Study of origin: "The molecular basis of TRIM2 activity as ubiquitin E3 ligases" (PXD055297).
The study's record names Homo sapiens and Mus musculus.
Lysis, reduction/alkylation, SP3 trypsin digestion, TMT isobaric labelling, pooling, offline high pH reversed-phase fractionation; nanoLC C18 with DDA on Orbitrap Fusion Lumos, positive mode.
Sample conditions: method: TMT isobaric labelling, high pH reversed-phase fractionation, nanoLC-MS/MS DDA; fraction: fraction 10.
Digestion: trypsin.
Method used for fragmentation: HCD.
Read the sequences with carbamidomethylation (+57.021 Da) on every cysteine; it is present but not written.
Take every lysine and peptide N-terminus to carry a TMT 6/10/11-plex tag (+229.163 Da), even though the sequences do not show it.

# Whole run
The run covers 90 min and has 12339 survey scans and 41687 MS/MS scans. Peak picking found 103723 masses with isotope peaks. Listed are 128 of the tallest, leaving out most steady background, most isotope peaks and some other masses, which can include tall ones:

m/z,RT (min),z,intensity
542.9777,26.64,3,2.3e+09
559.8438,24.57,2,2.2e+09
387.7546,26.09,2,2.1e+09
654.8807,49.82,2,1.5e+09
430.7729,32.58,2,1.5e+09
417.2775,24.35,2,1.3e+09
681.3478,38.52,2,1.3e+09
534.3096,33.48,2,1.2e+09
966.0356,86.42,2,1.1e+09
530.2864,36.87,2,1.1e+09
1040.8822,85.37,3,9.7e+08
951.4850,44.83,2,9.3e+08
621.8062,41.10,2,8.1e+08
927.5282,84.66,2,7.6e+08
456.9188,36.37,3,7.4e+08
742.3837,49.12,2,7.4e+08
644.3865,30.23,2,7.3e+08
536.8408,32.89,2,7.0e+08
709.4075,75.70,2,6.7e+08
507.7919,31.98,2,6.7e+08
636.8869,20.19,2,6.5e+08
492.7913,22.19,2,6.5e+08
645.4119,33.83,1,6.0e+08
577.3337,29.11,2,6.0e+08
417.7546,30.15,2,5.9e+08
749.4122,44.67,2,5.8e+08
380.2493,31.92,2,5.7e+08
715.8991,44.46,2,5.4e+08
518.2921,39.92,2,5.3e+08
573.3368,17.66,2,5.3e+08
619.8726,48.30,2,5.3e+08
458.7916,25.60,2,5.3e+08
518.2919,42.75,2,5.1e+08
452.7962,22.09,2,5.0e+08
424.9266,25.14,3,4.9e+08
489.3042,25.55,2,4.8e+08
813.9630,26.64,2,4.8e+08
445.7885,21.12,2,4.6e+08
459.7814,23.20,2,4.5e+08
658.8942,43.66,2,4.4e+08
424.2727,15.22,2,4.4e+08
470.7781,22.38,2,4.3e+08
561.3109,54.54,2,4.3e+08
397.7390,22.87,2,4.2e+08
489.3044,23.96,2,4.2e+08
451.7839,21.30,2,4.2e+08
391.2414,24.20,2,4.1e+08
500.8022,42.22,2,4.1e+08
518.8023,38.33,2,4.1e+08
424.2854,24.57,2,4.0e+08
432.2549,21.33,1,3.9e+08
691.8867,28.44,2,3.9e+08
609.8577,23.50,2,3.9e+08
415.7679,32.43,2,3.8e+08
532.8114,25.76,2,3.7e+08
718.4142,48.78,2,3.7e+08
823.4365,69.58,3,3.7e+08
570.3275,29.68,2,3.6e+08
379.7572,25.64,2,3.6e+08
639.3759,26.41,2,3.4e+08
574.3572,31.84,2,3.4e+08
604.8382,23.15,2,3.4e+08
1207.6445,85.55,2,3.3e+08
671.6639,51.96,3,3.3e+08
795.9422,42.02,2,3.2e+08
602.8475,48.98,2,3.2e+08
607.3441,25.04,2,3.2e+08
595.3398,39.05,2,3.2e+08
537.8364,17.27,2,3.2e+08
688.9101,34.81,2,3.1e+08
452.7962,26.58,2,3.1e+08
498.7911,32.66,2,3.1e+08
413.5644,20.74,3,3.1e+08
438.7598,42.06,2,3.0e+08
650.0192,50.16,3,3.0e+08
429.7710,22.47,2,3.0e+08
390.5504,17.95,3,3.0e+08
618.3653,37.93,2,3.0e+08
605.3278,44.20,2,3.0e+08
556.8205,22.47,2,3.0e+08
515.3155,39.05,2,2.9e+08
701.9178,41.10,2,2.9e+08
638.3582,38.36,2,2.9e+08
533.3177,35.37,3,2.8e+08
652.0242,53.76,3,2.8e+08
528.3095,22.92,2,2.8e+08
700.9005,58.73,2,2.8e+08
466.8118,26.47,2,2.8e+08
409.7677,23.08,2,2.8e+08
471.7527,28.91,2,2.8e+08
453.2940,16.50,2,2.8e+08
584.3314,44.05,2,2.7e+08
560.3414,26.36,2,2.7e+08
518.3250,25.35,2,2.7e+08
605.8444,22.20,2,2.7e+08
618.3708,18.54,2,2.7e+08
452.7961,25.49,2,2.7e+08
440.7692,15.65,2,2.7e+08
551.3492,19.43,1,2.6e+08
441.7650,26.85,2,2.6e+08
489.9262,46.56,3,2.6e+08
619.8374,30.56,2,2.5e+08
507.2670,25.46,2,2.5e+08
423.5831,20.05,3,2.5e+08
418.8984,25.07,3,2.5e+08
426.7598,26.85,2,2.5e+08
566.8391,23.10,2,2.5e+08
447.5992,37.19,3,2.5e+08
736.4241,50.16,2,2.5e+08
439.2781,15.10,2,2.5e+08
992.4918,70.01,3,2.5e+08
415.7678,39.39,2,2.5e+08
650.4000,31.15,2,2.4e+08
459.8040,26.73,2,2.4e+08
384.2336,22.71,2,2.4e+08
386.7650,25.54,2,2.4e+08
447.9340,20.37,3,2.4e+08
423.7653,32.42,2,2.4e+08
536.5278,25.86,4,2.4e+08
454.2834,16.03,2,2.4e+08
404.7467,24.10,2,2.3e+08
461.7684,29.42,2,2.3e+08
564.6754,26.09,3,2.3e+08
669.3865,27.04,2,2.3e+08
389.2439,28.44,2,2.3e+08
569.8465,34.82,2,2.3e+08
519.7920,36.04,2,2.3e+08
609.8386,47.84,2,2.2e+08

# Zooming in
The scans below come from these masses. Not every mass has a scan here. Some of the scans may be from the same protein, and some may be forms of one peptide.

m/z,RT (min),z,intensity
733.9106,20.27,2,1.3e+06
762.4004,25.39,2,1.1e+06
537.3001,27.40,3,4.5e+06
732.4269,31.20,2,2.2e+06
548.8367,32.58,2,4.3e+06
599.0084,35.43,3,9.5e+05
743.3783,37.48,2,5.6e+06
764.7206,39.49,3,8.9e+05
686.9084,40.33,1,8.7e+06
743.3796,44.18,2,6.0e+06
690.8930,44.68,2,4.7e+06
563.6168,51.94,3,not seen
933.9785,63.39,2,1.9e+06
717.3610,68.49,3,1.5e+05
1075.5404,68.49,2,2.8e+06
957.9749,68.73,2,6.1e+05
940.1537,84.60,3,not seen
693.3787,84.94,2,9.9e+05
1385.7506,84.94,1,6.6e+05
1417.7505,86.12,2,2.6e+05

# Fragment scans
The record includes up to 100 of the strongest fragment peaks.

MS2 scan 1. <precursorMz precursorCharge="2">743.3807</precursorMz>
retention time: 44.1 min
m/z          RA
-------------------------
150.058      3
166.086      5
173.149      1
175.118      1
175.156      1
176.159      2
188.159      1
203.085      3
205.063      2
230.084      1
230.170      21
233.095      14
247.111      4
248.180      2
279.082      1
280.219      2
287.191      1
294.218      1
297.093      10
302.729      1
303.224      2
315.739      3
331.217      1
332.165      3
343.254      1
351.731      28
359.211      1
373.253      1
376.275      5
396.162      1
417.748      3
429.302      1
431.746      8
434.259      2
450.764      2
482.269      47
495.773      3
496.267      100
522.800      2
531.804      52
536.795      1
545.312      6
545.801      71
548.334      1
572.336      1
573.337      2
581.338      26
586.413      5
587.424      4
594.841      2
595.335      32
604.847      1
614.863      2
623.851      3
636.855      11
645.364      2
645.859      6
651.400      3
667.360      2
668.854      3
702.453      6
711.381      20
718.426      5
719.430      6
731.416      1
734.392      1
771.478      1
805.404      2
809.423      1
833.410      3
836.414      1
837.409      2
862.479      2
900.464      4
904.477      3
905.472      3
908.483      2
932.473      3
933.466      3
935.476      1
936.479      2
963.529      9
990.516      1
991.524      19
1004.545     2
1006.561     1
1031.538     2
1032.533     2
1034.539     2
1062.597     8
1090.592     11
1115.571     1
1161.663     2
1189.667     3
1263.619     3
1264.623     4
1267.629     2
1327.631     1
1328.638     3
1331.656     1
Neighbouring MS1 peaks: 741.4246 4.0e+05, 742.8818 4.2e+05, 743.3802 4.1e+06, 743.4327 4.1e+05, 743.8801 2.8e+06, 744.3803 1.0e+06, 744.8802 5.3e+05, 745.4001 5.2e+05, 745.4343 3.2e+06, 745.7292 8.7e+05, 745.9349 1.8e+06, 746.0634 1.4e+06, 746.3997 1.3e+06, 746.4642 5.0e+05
Call: KDCEVVM[Oxidation]M
Probability: 99%
Protein: Heterogeneous nuclear ribonucleoprotein U (Hnrnpu, Q8VEK3)
Assignments: 150.058 = y1 | 230.170 = tag ion | 233.095 = y2-CH4SO | 279.082 = y2-H2O | 297.093 = y2 | 332.165 = y3-CH4SO | 396.162 = y3 | 496.267 = b4++ | 536.795 = b5-H2O++ | 545.801 = b5++ | 587.424 = b1 | 595.335 = b6++ | 668.854 = b7++ | 702.453 = b2 | 711.381 = prec-CH4SO++ | 862.479 = b3 | 963.529 = a4 | 991.524 = b4 | 1062.597 = a5 | 1090.592 = b5 | 1161.663 = a6 | 1189.667 = b6

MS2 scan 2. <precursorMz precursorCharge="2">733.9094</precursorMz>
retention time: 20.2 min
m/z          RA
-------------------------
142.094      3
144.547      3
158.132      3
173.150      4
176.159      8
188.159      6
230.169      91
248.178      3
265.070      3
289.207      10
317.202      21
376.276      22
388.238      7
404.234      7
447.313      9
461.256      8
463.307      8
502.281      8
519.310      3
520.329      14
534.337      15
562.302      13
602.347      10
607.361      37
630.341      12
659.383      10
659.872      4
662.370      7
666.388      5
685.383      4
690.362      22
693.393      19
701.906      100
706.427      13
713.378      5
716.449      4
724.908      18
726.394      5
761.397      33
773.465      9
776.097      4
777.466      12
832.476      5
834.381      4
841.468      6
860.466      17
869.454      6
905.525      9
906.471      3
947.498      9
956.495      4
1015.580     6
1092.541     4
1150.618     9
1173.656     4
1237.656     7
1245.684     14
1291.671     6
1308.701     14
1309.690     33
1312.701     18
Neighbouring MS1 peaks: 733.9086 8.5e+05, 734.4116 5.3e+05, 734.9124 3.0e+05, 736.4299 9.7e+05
Call: SSGTQAVSGSK
Probability: 90%
Protein: Methylosome protein WDR77 (Wdr77, Q99J09)
Assignments: 230.169 = tag ion | 289.207 = a1 | 317.202 = b1 | 376.276 = y1 | 404.234 = b2 | 461.256 = b3 | 463.307 = y2 | 520.329 = y3 | 562.302 = b4 | 607.361 = y4 | 662.370 = a5 | 690.362 = b5 | 706.427 = y5 | 724.908 = prec-H2O++ | 761.397 = b6 | 777.466 = y6 | 832.476 = a7 | 860.466 = b7 | 905.525 = y7 | 947.498 = b8 | 1150.618 = y10

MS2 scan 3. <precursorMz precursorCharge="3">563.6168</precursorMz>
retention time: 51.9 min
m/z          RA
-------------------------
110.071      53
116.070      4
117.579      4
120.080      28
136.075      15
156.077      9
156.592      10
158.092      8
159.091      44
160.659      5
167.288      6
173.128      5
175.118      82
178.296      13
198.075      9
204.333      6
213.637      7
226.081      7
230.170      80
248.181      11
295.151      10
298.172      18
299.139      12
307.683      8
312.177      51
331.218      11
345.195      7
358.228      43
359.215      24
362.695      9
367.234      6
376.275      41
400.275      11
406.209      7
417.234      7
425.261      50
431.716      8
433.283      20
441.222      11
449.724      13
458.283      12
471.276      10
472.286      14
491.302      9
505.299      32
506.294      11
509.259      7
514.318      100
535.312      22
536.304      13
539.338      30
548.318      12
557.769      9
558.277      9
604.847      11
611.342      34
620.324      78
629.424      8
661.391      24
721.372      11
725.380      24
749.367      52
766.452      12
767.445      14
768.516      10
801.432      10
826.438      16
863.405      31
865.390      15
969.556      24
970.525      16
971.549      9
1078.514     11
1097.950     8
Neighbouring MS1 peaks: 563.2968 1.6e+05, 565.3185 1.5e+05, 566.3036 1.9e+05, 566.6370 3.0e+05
Call: QFDENTNWLHR
Probability: 99%
Protein: Kinesin-like protein KIF18A (Kif18a, Q91WD7)
Assignments: 110.071 = Imm-H | 120.080 = Imm-F | 156.592 = y2++ | 158.092 = y1-NH3 | 159.091 = Imm-W | 175.118 = y1 | 230.170 = tag ion | 295.151 = y2-NH3 | 312.177 = y2 | 358.228 = b1 | 425.261 = y3 | 505.299 = b2 | 611.342 = y4 | 620.324 = b3 | 721.372 = a4 | 725.380 = y5 | 749.367 = b4 | 826.438 = y6 | 863.405 = b5 | 1078.514 = b7

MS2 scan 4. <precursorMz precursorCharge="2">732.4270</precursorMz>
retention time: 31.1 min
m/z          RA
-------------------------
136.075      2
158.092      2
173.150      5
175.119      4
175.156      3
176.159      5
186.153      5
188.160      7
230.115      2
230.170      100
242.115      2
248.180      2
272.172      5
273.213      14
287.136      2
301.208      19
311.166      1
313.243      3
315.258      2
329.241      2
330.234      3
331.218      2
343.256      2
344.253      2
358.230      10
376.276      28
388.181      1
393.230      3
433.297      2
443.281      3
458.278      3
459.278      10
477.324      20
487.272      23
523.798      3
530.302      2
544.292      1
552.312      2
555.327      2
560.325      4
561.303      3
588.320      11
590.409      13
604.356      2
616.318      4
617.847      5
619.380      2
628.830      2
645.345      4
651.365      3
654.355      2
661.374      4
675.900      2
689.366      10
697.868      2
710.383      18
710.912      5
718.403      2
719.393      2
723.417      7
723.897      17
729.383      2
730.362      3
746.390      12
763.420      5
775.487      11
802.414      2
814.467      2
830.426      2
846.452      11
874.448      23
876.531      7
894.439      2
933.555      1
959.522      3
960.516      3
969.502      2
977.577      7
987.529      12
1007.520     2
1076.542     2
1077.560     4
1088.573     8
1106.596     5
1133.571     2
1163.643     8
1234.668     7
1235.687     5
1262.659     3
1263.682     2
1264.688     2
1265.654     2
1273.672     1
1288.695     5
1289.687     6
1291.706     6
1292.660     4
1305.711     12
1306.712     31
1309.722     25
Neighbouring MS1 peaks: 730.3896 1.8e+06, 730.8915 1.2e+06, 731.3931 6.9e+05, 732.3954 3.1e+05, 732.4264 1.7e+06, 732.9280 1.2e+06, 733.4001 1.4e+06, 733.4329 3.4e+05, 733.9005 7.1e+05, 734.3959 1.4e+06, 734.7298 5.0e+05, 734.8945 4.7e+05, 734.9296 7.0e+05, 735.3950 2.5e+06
Call: AGETTGQLTK
Probability: 99%
Protein: Gag protein (gag, Q7TQ39)
Assignments: 230.170 = tag ion | 273.213 = a1 | 287.136 = int. TGQ | 301.208 = b1 | 330.234 = a2 | 358.230 = b2 | 376.276 = y1 | 388.181 = int. TTGQ | 459.278 = a3 | 477.324 = y2 | 487.272 = b3 | 560.325 = a4 | 588.320 = b4 | 590.409 = y3 | 661.374 = a5 | 689.366 = b5 | 723.417 = prec-H2O++ | 746.390 = b6 | 775.487 = y5 | 846.452 = a7 | 874.448 = b7 | 876.531 = y6 | 977.577 = y7 | 987.529 = b8 | 1088.573 = b9 | 1163.643 = y9

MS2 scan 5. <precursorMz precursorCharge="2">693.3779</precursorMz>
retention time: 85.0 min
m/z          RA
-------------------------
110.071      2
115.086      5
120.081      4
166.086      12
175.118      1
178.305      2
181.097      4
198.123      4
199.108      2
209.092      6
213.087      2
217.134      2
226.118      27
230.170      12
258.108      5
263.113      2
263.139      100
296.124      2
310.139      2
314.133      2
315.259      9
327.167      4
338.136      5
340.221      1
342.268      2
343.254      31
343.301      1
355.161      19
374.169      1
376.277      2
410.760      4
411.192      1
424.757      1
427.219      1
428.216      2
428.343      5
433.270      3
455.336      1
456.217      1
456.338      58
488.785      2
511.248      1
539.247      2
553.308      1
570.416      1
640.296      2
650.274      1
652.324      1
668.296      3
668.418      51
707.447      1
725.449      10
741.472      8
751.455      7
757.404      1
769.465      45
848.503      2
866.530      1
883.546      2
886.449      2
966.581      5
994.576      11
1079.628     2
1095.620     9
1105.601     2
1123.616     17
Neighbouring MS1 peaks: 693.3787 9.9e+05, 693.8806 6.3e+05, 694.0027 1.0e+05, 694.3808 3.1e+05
Call: ILPDTPQEPF
Probability: 99%
Protein: Collagen alpha-1(XIV) chain (Col14a1, Q80X19)
Assignments: 120.081 = Imm-F | 166.086 = y1 | 181.097 = int. TP-H2O | 198.123 = int. PQ-CO | 199.108 = int. TP | 213.087 = int. PD | 226.118 = int. PQ | 230.170 = tag ion | 258.108 = int. QE | 263.139 = y2 | 296.124 = int. PDT-H2O | 314.133 = int. PDT | 315.259 = a1 | 327.167 = int. TPQ | 343.254 = b1 | 355.161 = int. PQE | 374.169 = y3-H2O | 427.219 = int. LPDT | 428.343 = a2 | 456.338 = b2 | 539.247 = int. PDTPQ | 668.418 = b4 | 741.472 = a5 | 751.455 = b5-H2O | 769.465 = b5 | 848.503 = b6-H2O | 966.581 = a7 | 994.576 = b7 | 1095.620 = a8 | 1105.601 = b8-H2O | 1123.616 = b8

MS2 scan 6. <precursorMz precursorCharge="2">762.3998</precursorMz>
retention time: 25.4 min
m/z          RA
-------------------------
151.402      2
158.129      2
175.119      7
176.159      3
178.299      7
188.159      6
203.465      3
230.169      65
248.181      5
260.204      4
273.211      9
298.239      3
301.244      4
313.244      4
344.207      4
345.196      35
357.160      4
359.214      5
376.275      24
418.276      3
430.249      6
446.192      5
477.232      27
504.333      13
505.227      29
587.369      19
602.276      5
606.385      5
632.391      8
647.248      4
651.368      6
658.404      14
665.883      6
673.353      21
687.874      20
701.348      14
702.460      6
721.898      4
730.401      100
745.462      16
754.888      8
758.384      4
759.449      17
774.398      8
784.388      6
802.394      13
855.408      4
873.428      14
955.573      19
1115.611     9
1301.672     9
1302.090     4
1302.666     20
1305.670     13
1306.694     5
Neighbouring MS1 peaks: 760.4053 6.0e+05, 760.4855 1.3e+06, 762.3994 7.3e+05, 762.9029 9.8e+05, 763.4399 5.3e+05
Call: DCPVTAM[Oxidation]QK
Probability: 99%
Protein: Cyclic AMP-dependent transcription factor ATF-2 (Atf2, P16951)
Assignments: 230.169 = tag ion | 345.196 = b1 | 357.160 = int. CPV | 376.275 = y1 | 477.232 = a2 | 504.333 = y2 | 505.227 = b2 | 587.369 = y3-CH4SO | 602.276 = b3 | 651.368 = y3 | 658.404 = y4-CH4SO | 673.353 = a4 | 701.348 = b4 | 730.401 = prec-CH4SO++ | 759.449 = y5-CH4SO | 774.398 = a5 | 784.388 = b5-H2O | 802.394 = b5 | 873.428 = b6 | 955.573 = y7-CH4SO | 1115.611 = y8-CH4SO

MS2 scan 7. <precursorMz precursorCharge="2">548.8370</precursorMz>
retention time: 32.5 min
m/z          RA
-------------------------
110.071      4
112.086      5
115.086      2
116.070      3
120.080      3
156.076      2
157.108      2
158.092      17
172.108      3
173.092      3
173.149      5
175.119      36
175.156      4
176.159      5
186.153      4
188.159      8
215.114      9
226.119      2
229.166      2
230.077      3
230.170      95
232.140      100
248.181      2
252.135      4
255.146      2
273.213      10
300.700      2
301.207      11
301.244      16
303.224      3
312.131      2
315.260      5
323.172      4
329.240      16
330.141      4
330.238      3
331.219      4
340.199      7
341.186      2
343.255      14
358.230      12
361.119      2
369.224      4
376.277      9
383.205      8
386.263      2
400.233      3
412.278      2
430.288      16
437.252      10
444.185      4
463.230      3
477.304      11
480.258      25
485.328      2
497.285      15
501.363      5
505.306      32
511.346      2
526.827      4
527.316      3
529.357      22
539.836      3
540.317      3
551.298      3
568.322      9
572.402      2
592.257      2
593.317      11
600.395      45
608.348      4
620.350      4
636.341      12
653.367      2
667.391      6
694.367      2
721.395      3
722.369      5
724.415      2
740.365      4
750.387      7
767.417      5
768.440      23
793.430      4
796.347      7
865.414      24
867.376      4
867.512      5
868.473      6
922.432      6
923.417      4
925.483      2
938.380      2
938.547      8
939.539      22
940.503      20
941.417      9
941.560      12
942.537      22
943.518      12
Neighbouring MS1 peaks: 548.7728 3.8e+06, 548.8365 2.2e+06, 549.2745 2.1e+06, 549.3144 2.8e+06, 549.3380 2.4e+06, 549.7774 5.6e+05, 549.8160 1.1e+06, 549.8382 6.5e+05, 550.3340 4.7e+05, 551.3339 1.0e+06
Call: VTVAPPGAR
Probability: 99%
Protein: Heterogeneous nuclear ribonucleoprotein U (Hnrnpu, Q8VEK3)
Assignments: 112.086 = Imm-R-NH3 | 157.108 = y1-H2O | 158.092 = y1-NH3 | 175.119 = y1 | 226.119 = int. PGA | 230.170 = tag ion | 252.135 = int. PPG | 301.244 = a1 | 323.172 = int. APPG | 329.240 = b1 | 383.205 = y4-NH3 | 400.233 = y4 | 412.278 = b2-H2O | 430.288 = b2 | 480.258 = y5-NH3 | 497.285 = y5 | 501.363 = a3 | 511.346 = b3-H2O | 529.357 = b3 | 539.836 = prec-H2O++ | 551.298 = y6-NH3 | 568.322 = y6 | 572.402 = a4 | 600.395 = b4 | 667.391 = y7 | 768.440 = y8

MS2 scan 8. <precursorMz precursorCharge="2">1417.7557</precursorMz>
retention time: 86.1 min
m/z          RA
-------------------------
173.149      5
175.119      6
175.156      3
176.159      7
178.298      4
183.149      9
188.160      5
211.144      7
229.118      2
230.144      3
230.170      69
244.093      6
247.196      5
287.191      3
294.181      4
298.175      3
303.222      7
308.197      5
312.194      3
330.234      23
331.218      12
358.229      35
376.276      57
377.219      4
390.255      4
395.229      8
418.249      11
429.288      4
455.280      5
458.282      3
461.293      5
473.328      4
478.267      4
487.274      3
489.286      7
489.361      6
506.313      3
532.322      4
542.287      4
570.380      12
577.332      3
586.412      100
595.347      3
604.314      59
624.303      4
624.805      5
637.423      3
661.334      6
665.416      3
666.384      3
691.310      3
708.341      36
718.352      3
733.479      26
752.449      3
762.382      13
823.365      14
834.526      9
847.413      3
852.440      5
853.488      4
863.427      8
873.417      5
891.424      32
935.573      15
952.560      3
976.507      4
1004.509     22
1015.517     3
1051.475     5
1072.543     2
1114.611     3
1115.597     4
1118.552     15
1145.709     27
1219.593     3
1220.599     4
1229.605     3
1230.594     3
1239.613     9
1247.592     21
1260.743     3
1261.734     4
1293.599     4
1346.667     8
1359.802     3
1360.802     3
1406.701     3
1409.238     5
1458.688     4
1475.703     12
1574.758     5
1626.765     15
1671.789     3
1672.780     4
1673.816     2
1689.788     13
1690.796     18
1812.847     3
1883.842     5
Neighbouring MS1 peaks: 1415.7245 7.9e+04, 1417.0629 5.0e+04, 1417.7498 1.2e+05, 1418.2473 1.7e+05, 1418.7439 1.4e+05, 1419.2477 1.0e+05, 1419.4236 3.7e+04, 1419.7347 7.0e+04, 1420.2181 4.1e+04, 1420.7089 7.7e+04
Call: TSADGTEINEVEVDPITTFPLK
Probability: 99%
Protein: Collagen alpha-1(XIV) chain (Col14a1, Q80X19)
Assignments: 183.149 = int. PI-CO | 211.144 = int. PI | 229.118 = int. EV | 230.170 = tag ion | 244.093 = int. NE | 294.181 = int. PIT-H2O | 303.222 = a1 | 312.194 = int. PIT | 331.218 = b1 | 376.276 = y1 | 390.255 = a2 | 418.249 = b2 | 461.293 = a3 | 489.286 = b3 | 489.361 = y2 | 586.412 = y3 | 604.314 = b4 | 661.334 = b5 | 733.479 = y4 | 762.382 = b6 | 834.526 = y5 | 863.427 = a7 | 873.417 = b7-H2O | 891.424 = b7 | 935.573 = y6 | 976.507 = a8 | 1004.509 = b8 | 1118.552 = b9 | 1145.709 = y8 | 1219.593 = a10 | 1220.599 = a10 isotope | 1247.592 = b10 | 1260.743 = y9 | 1346.667 = b11 | 1359.802 = y10 | 1360.802 = y10 isotope | 1409.238 = prec-NH3++ | 1458.688 = b12-NH3 | 1475.703 = b12 | 1671.789 = b14-H2O | 1672.780 = b14-NH3 | 1689.788 = b14 | 1690.796 = b14 isotope

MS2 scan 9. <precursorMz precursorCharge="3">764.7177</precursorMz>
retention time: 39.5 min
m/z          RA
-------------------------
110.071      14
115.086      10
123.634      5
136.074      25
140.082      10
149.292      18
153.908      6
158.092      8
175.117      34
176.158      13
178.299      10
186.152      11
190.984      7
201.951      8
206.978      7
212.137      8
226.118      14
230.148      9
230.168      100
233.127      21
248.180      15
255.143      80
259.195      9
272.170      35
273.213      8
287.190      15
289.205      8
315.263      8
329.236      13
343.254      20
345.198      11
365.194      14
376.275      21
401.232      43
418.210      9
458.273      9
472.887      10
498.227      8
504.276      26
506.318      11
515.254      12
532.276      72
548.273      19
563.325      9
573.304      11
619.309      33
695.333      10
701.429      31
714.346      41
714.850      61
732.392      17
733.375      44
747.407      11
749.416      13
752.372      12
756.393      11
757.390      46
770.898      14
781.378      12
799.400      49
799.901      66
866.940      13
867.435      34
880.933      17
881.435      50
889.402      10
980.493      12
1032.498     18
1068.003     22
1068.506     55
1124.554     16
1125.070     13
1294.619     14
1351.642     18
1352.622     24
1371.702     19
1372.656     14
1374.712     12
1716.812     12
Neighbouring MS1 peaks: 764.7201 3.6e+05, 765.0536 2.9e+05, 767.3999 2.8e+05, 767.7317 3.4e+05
Call: GNMPQR[Dimethyl]GGGGGSGGIGYPYPR
Probability: 85%
Protein: Heterogeneous nuclear ribonucleoprotein U (Hnrnpu, Q8VEK3)
Assignments: 136.074 = Imm-Y | 158.092 = y1-NH3 | 175.117 = y1 | 230.168 = tag ion | 255.143 = y2-NH3 | 259.195 = a1 | 272.170 = y2 | 287.190 = b1 | 401.232 = b2 | 418.210 = y3-NH3 | 504.276 = a3 | 515.254 = b3-NH3 | 532.276 = b3 | 548.273 = b9-NH3++ | 619.309 = y13++ | 714.346 = b14++ | 714.850 = b14++ isotope | 752.372 = y6 | 757.390 = b5 | 770.898 = b15++ | 799.400 = b16++ | 799.901 = b16++ isotope | 880.933 = b17++ | 1294.619 = y14 | 1351.642 = y15

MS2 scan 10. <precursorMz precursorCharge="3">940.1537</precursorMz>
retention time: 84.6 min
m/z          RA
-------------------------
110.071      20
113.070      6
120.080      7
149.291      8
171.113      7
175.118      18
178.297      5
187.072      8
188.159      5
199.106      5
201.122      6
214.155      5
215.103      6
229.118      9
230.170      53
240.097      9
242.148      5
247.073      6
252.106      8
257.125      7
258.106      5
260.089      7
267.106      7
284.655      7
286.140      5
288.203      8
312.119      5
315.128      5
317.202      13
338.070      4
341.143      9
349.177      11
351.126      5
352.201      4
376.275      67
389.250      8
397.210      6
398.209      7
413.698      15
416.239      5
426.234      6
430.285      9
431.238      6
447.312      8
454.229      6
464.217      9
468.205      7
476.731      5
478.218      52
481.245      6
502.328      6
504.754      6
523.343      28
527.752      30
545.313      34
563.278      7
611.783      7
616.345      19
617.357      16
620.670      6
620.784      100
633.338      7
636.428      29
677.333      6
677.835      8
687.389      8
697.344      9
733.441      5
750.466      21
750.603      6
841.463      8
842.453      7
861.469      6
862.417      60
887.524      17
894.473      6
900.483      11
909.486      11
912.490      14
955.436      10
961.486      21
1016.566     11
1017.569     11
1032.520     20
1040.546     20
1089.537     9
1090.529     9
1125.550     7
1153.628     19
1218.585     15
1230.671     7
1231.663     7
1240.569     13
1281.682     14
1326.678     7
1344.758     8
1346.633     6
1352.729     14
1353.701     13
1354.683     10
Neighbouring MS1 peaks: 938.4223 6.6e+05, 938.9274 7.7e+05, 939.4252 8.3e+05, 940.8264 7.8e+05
Call: SNHEEEVADLLAQIQASHITVER
Probability: 99%
Protein: Neurofilament medium polypeptide (Nefm, P08553)
Assignments: 110.071 = Imm-H | 175.118 = y1 | 230.170 = tag ion | 284.655 = b3++ | 286.140 = int. VAD | 317.202 = b1 | 349.177 = b4++ | 352.201 = int. HIT | 413.698 = b5++ | 478.218 = b6++ | 527.752 = b7++ | 563.278 = b8++ | 611.783 = b9-H2O++ | 617.357 = y5 | 620.784 = b9++ | 677.333 = b10++ | 677.835 = b10++ isotope | 697.344 = b4 | 841.463 = y7 | 894.473 = y8-H2O | 912.490 = y8 | 955.436 = b6 | 1040.546 = y9 | 1125.550 = b8 | 1153.628 = y10 | 1240.569 = b9 | 1281.682 = y11 | 1352.729 = y12

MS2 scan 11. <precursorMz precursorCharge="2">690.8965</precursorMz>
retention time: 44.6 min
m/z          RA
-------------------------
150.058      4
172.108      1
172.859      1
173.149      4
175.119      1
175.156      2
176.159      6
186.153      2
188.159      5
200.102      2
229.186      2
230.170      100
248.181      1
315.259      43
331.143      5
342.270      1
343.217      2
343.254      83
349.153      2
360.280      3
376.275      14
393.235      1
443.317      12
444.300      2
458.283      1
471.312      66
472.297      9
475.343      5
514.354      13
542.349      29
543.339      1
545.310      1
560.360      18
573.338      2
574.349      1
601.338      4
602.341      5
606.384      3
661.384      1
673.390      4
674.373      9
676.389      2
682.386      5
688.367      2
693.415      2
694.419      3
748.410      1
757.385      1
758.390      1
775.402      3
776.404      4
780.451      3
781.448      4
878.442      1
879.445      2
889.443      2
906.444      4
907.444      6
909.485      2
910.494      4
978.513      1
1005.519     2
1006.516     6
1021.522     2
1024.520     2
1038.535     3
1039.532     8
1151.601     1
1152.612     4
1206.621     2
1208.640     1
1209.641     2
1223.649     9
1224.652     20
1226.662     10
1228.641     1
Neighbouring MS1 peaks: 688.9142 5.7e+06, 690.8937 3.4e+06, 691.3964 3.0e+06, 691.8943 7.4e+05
Call: IEESSMVK
Probability: 99%
Protein: Neurofilament medium polypeptide (Nefm, P08553)
Assignments: 230.170 = tag ion | 315.259 = a1 | 343.254 = b1 | 376.275 = y1 | 444.300 = a2 | 472.297 = b2 | 475.343 = y2 | 573.338 = a3 | 601.338 = b3 | 606.384 = y3 | 676.389 = y4-NH3 | 682.386 = prec-NH3++ | 688.367 = b4 | 693.415 = y4 | 757.385 = b5-H2O | 775.402 = b5 | 780.451 = y5 | 878.442 = a6 | 906.444 = b6 | 909.485 = y6 | 1005.519 = b7 | 1038.535 = y7

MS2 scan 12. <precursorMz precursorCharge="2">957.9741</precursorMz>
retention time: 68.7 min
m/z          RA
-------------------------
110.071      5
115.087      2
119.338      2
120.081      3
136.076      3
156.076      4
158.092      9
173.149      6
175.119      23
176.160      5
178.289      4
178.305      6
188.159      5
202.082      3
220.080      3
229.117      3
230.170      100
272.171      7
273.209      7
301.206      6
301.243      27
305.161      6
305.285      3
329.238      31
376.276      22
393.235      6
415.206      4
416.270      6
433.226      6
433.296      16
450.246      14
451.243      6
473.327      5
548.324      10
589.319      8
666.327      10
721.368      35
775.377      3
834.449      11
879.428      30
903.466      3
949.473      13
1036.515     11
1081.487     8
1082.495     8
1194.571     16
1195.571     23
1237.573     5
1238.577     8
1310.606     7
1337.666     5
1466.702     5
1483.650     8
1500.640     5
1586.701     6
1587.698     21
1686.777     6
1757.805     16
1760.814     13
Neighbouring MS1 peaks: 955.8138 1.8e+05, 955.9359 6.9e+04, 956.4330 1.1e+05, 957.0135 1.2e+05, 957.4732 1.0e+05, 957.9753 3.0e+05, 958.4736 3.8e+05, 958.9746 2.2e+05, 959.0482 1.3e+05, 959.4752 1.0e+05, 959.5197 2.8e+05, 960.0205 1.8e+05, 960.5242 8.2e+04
Call: VSW[Trp->Kynurenin]DISDSNVEQFR
Probability: 90%
Protein: Collagen alpha-1(XIV) chain (Col14a1, Q80X19)
Assignments: 120.081 = Imm-F | 158.092 = y1-NH3 | 175.119 = y1 | 202.082 = int. SN | 229.117 = int. DI | 230.170 = tag ion | 301.243 = a1 | 305.161 = y2-NH3 | 329.238 = b1 | 416.270 = b2 | 450.246 = y3 | 721.368 = b4 | 775.377 = y6-NH3 | 834.449 = b5 | 879.428 = y7 | 903.466 = b6-H2O | 1036.515 = b7 | 1081.487 = y9 | 1082.495 = y9 isotope | 1194.571 = y10 | 1195.571 = y10 isotope | 1237.573 = b9 | 1586.701 = y13

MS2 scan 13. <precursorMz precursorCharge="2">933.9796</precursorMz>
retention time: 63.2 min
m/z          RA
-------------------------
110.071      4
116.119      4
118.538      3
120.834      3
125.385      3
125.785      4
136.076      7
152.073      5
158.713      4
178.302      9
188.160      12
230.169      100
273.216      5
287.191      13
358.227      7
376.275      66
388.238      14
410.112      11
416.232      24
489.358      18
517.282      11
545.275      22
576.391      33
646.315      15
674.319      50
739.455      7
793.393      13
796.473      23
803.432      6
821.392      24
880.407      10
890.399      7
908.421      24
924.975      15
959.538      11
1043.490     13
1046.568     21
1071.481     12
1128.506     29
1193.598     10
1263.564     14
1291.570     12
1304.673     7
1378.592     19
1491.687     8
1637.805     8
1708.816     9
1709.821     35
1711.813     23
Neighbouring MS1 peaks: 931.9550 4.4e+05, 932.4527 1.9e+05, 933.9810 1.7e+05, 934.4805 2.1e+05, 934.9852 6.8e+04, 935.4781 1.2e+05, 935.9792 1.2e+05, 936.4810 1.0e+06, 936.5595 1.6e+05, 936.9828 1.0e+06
Call: GEEEFSYGYSLK
Probability: 99%
Protein: Heterogeneous nuclear ribonucleoprotein U (Hnrnpu, Q8VEK3)
Assignments: 136.076 = Imm-Y | 230.169 = tag ion | 287.191 = b1 | 376.275 = y1 | 388.238 = a2 | 416.232 = b2 | 489.358 = y2 | 517.282 = a3 | 545.275 = b3 | 576.391 = y3 | 674.319 = b4 | 739.455 = y4 | 793.393 = a5 | 796.473 = y5 | 821.392 = b5 | 890.399 = b6-H2O | 908.421 = b6 | 924.975 = prec-H2O++ | 959.538 = y6 | 1043.490 = a7 | 1046.568 = y7 | 1071.481 = b7 | 1128.506 = b8 | 1263.564 = a9 | 1291.570 = b9 | 1304.673 = y9-H2O | 1378.592 = b10 | 1491.687 = b11

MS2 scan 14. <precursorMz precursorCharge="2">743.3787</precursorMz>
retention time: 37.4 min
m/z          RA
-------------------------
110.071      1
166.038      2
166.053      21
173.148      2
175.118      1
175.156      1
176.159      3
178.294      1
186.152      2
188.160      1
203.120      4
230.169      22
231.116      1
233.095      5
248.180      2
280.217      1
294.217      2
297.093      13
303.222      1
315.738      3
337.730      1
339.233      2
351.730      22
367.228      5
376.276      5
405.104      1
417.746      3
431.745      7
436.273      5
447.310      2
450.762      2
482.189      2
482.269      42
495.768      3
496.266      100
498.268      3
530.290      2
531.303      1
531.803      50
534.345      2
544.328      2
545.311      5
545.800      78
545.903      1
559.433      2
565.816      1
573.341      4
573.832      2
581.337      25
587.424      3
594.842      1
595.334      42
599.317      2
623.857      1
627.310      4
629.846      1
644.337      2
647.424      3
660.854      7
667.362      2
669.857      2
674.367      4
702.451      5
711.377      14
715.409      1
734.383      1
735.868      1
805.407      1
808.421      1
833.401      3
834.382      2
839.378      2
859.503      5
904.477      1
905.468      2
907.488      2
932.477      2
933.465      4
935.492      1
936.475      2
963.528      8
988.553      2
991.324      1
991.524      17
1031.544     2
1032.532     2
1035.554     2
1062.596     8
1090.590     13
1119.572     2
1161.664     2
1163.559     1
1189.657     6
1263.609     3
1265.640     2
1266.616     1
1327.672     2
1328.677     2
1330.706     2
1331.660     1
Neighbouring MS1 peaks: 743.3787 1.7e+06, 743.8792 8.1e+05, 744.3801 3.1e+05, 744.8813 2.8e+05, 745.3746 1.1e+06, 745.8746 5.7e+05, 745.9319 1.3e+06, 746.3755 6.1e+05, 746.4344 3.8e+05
Same precursor as scan 1, but 7 min earlier. A modification may sit on another residue here, which would move the fragments between the two sites. Recurring here: scan 1's b2, b4, b4++, b5, b5++, b6, b6++ and y2.
Call: KDCEVVMM[Oxidation]
Probability: 98%
Protein: Heterogeneous nuclear ribonucleoprotein U (Hnrnpu, Q8VEK3)
Assignments: 166.053 = y1 | 203.120 = int. VM-CO | 230.169 = tag ion | 231.116 = int. VM | 233.095 = y2-CH4SO | 297.093 = y2 | 405.104 = int. DCE | 496.266 = b4++ | 545.800 = b5++ | 559.433 = a1 | 587.424 = b1 | 595.334 = b6++ | 660.854 = b7++ | 702.451 = b2 | 711.377 = prec-CH4SO++ | 963.528 = a4 | 991.524 = b4 | 1062.596 = a5 | 1090.590 = b5 | 1161.664 = a6 | 1189.657 = b6

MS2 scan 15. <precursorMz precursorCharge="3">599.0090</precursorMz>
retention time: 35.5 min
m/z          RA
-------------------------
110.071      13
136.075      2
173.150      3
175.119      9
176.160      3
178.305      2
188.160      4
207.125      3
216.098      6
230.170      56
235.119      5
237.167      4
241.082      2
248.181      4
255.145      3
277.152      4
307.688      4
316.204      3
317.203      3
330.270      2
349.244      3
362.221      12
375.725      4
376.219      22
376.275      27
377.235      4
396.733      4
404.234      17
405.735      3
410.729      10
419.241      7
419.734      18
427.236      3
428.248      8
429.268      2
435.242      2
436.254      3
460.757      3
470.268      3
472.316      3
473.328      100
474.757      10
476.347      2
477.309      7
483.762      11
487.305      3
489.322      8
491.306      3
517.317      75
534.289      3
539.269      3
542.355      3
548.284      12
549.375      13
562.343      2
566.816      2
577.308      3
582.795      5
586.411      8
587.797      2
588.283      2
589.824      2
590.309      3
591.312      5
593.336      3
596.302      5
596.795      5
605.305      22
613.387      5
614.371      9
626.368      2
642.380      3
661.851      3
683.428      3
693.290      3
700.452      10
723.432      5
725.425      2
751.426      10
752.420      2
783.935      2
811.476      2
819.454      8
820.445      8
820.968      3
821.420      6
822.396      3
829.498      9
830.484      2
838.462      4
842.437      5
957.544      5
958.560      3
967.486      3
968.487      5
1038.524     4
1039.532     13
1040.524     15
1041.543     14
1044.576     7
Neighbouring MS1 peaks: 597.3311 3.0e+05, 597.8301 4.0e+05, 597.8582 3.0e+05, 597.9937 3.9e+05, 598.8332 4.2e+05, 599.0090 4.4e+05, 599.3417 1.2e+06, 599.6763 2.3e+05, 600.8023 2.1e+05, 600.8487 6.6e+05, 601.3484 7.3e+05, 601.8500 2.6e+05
Call: SSLPHSQENLPK
Probability: 99%
Protein: Interferon regulatory factor 3 (Irf3, P70671)
Assignments: 110.071 = Imm-H | 207.125 = int. PH-CO | 216.098 = int. SQ | 230.170 = tag ion | 235.119 = int. PH | 237.167 = y2++ | 317.203 = b1 | 376.219 = b5++ | 376.275 = y1 | 404.234 = b2 | 410.729 = b6-H2O++ | 419.734 = b6++ | 473.328 = y2 | 474.757 = b7-H2O++ | 483.762 = b7++ | 489.322 = a3 | 517.317 = b3 | 548.284 = b8++ | 586.411 = y3 | 593.336 = prec-NH3+++ | 596.302 = b9-H2O++ | 596.795 = b9-NH3++ | 605.305 = b9++ | 614.371 = b4 | 661.851 = b10++ | 683.428 = y4-NH3 | 693.290 = int. PHSQEN | 700.452 = y4 | 723.432 = a5 | 751.426 = b5 | 820.445 = b6-H2O | 829.498 = y5 | 838.462 = b6 | 957.544 = y6 | 1044.576 = y7

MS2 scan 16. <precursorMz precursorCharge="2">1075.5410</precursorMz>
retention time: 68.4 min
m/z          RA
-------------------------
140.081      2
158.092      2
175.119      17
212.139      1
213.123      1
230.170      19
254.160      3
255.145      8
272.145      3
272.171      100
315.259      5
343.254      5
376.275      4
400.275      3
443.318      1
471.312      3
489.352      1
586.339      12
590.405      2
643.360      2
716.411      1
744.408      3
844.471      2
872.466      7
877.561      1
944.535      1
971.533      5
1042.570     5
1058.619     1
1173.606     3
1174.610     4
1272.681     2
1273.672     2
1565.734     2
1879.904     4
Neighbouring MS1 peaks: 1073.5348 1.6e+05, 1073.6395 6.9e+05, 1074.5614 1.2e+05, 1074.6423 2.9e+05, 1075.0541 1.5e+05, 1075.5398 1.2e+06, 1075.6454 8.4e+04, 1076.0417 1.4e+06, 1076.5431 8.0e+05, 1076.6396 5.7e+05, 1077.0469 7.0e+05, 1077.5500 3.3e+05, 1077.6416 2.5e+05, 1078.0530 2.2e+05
Call: IGADGTQVAMVQFTDDPR
Probability: 99%
Protein: Collagen alpha-1(XIV) chain (Col14a1, Q80X19)
Assignments: 158.092 = y1-NH3 | 175.119 = y1 | 230.170 = tag ion | 254.160 = y2-H2O | 255.145 = y2-NH3 | 272.171 = y2 | 315.259 = a1 | 343.254 = b1 | 400.275 = b2 | 443.318 = a3 | 471.312 = b3 | 586.339 = b4 | 643.360 = b5 | 716.411 = a6 | 744.408 = b6 | 844.471 = a7 | 872.466 = b7 | 971.533 = b8 | 1042.570 = b9 | 1173.606 = b10 | 1174.610 = b10 isotope | 1272.681 = b11

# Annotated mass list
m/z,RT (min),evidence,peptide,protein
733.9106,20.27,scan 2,SSGTQAVSGSK,Wdr77
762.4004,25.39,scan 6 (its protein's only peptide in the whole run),DCPVTAM[Oxidation]QK,Atf2 (rests on one peptide)
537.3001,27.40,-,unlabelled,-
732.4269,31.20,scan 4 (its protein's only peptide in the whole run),AGETTGQLTK,gag (rests on one peptide)
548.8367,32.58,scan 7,VTVAPPGAR,Hnrnpu
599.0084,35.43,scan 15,SSLPHSQENLPK,Irf3
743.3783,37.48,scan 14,KDCEVVMM[Oxidation],Hnrnpu
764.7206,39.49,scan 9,GNMPQR[Dimethyl]GGGGGSGGIGYPYPR,Hnrnpu
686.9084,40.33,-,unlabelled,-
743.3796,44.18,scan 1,KDCEVVM[Oxidation]M,Hnrnpu
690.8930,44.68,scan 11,IEESSMVK,Nefm
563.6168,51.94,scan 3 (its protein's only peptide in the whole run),QFDENTNWLHR,Kif18a (rests on one peptide)
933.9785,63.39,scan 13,GEEEFSYGYSLK,Hnrnpu
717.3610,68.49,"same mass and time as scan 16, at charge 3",IGADGTQVAMVQFTDDPR,Col14a1
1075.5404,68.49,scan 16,IGADGTQVAMVQFTDDPR,Col14a1
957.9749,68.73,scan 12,VSW[Trp->Kynurenin]DISDSNVEQFR,Col14a1
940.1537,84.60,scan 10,SNHEEEVADLLAQIQASHITVER,Nefm
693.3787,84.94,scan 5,ILPDTPQEPF,Col14a1
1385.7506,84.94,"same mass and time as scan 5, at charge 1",ILPDTPQEPF,Col14a1
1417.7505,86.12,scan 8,TSADGTEINEVEVDPITTFPLK,Col14a1

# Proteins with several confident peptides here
- Scans 1, 7, 9, 13 and 14: 4 peptides of Heterogeneous nuclear ribonucleoprotein U (Hnrnpu, Q8VEK3). These scans cover residues 191-199, 349-360, 471-478 and 710-730 of its 800 residues.
- Scans 5, 8, 12 and 16: 4 peptides of Collagen alpha-1(XIV) chain (Col14a1, Q80X19). These scans cover residues 571-592, 754-767, 1066-1083 and 1295-1304 of its 1797 residues.
- Scans 10 and 11: 2 peptides of Neurofilament medium polypeptide (Nefm, P08553). These scans cover residues 208-215 and 234-256 of its 848 residues.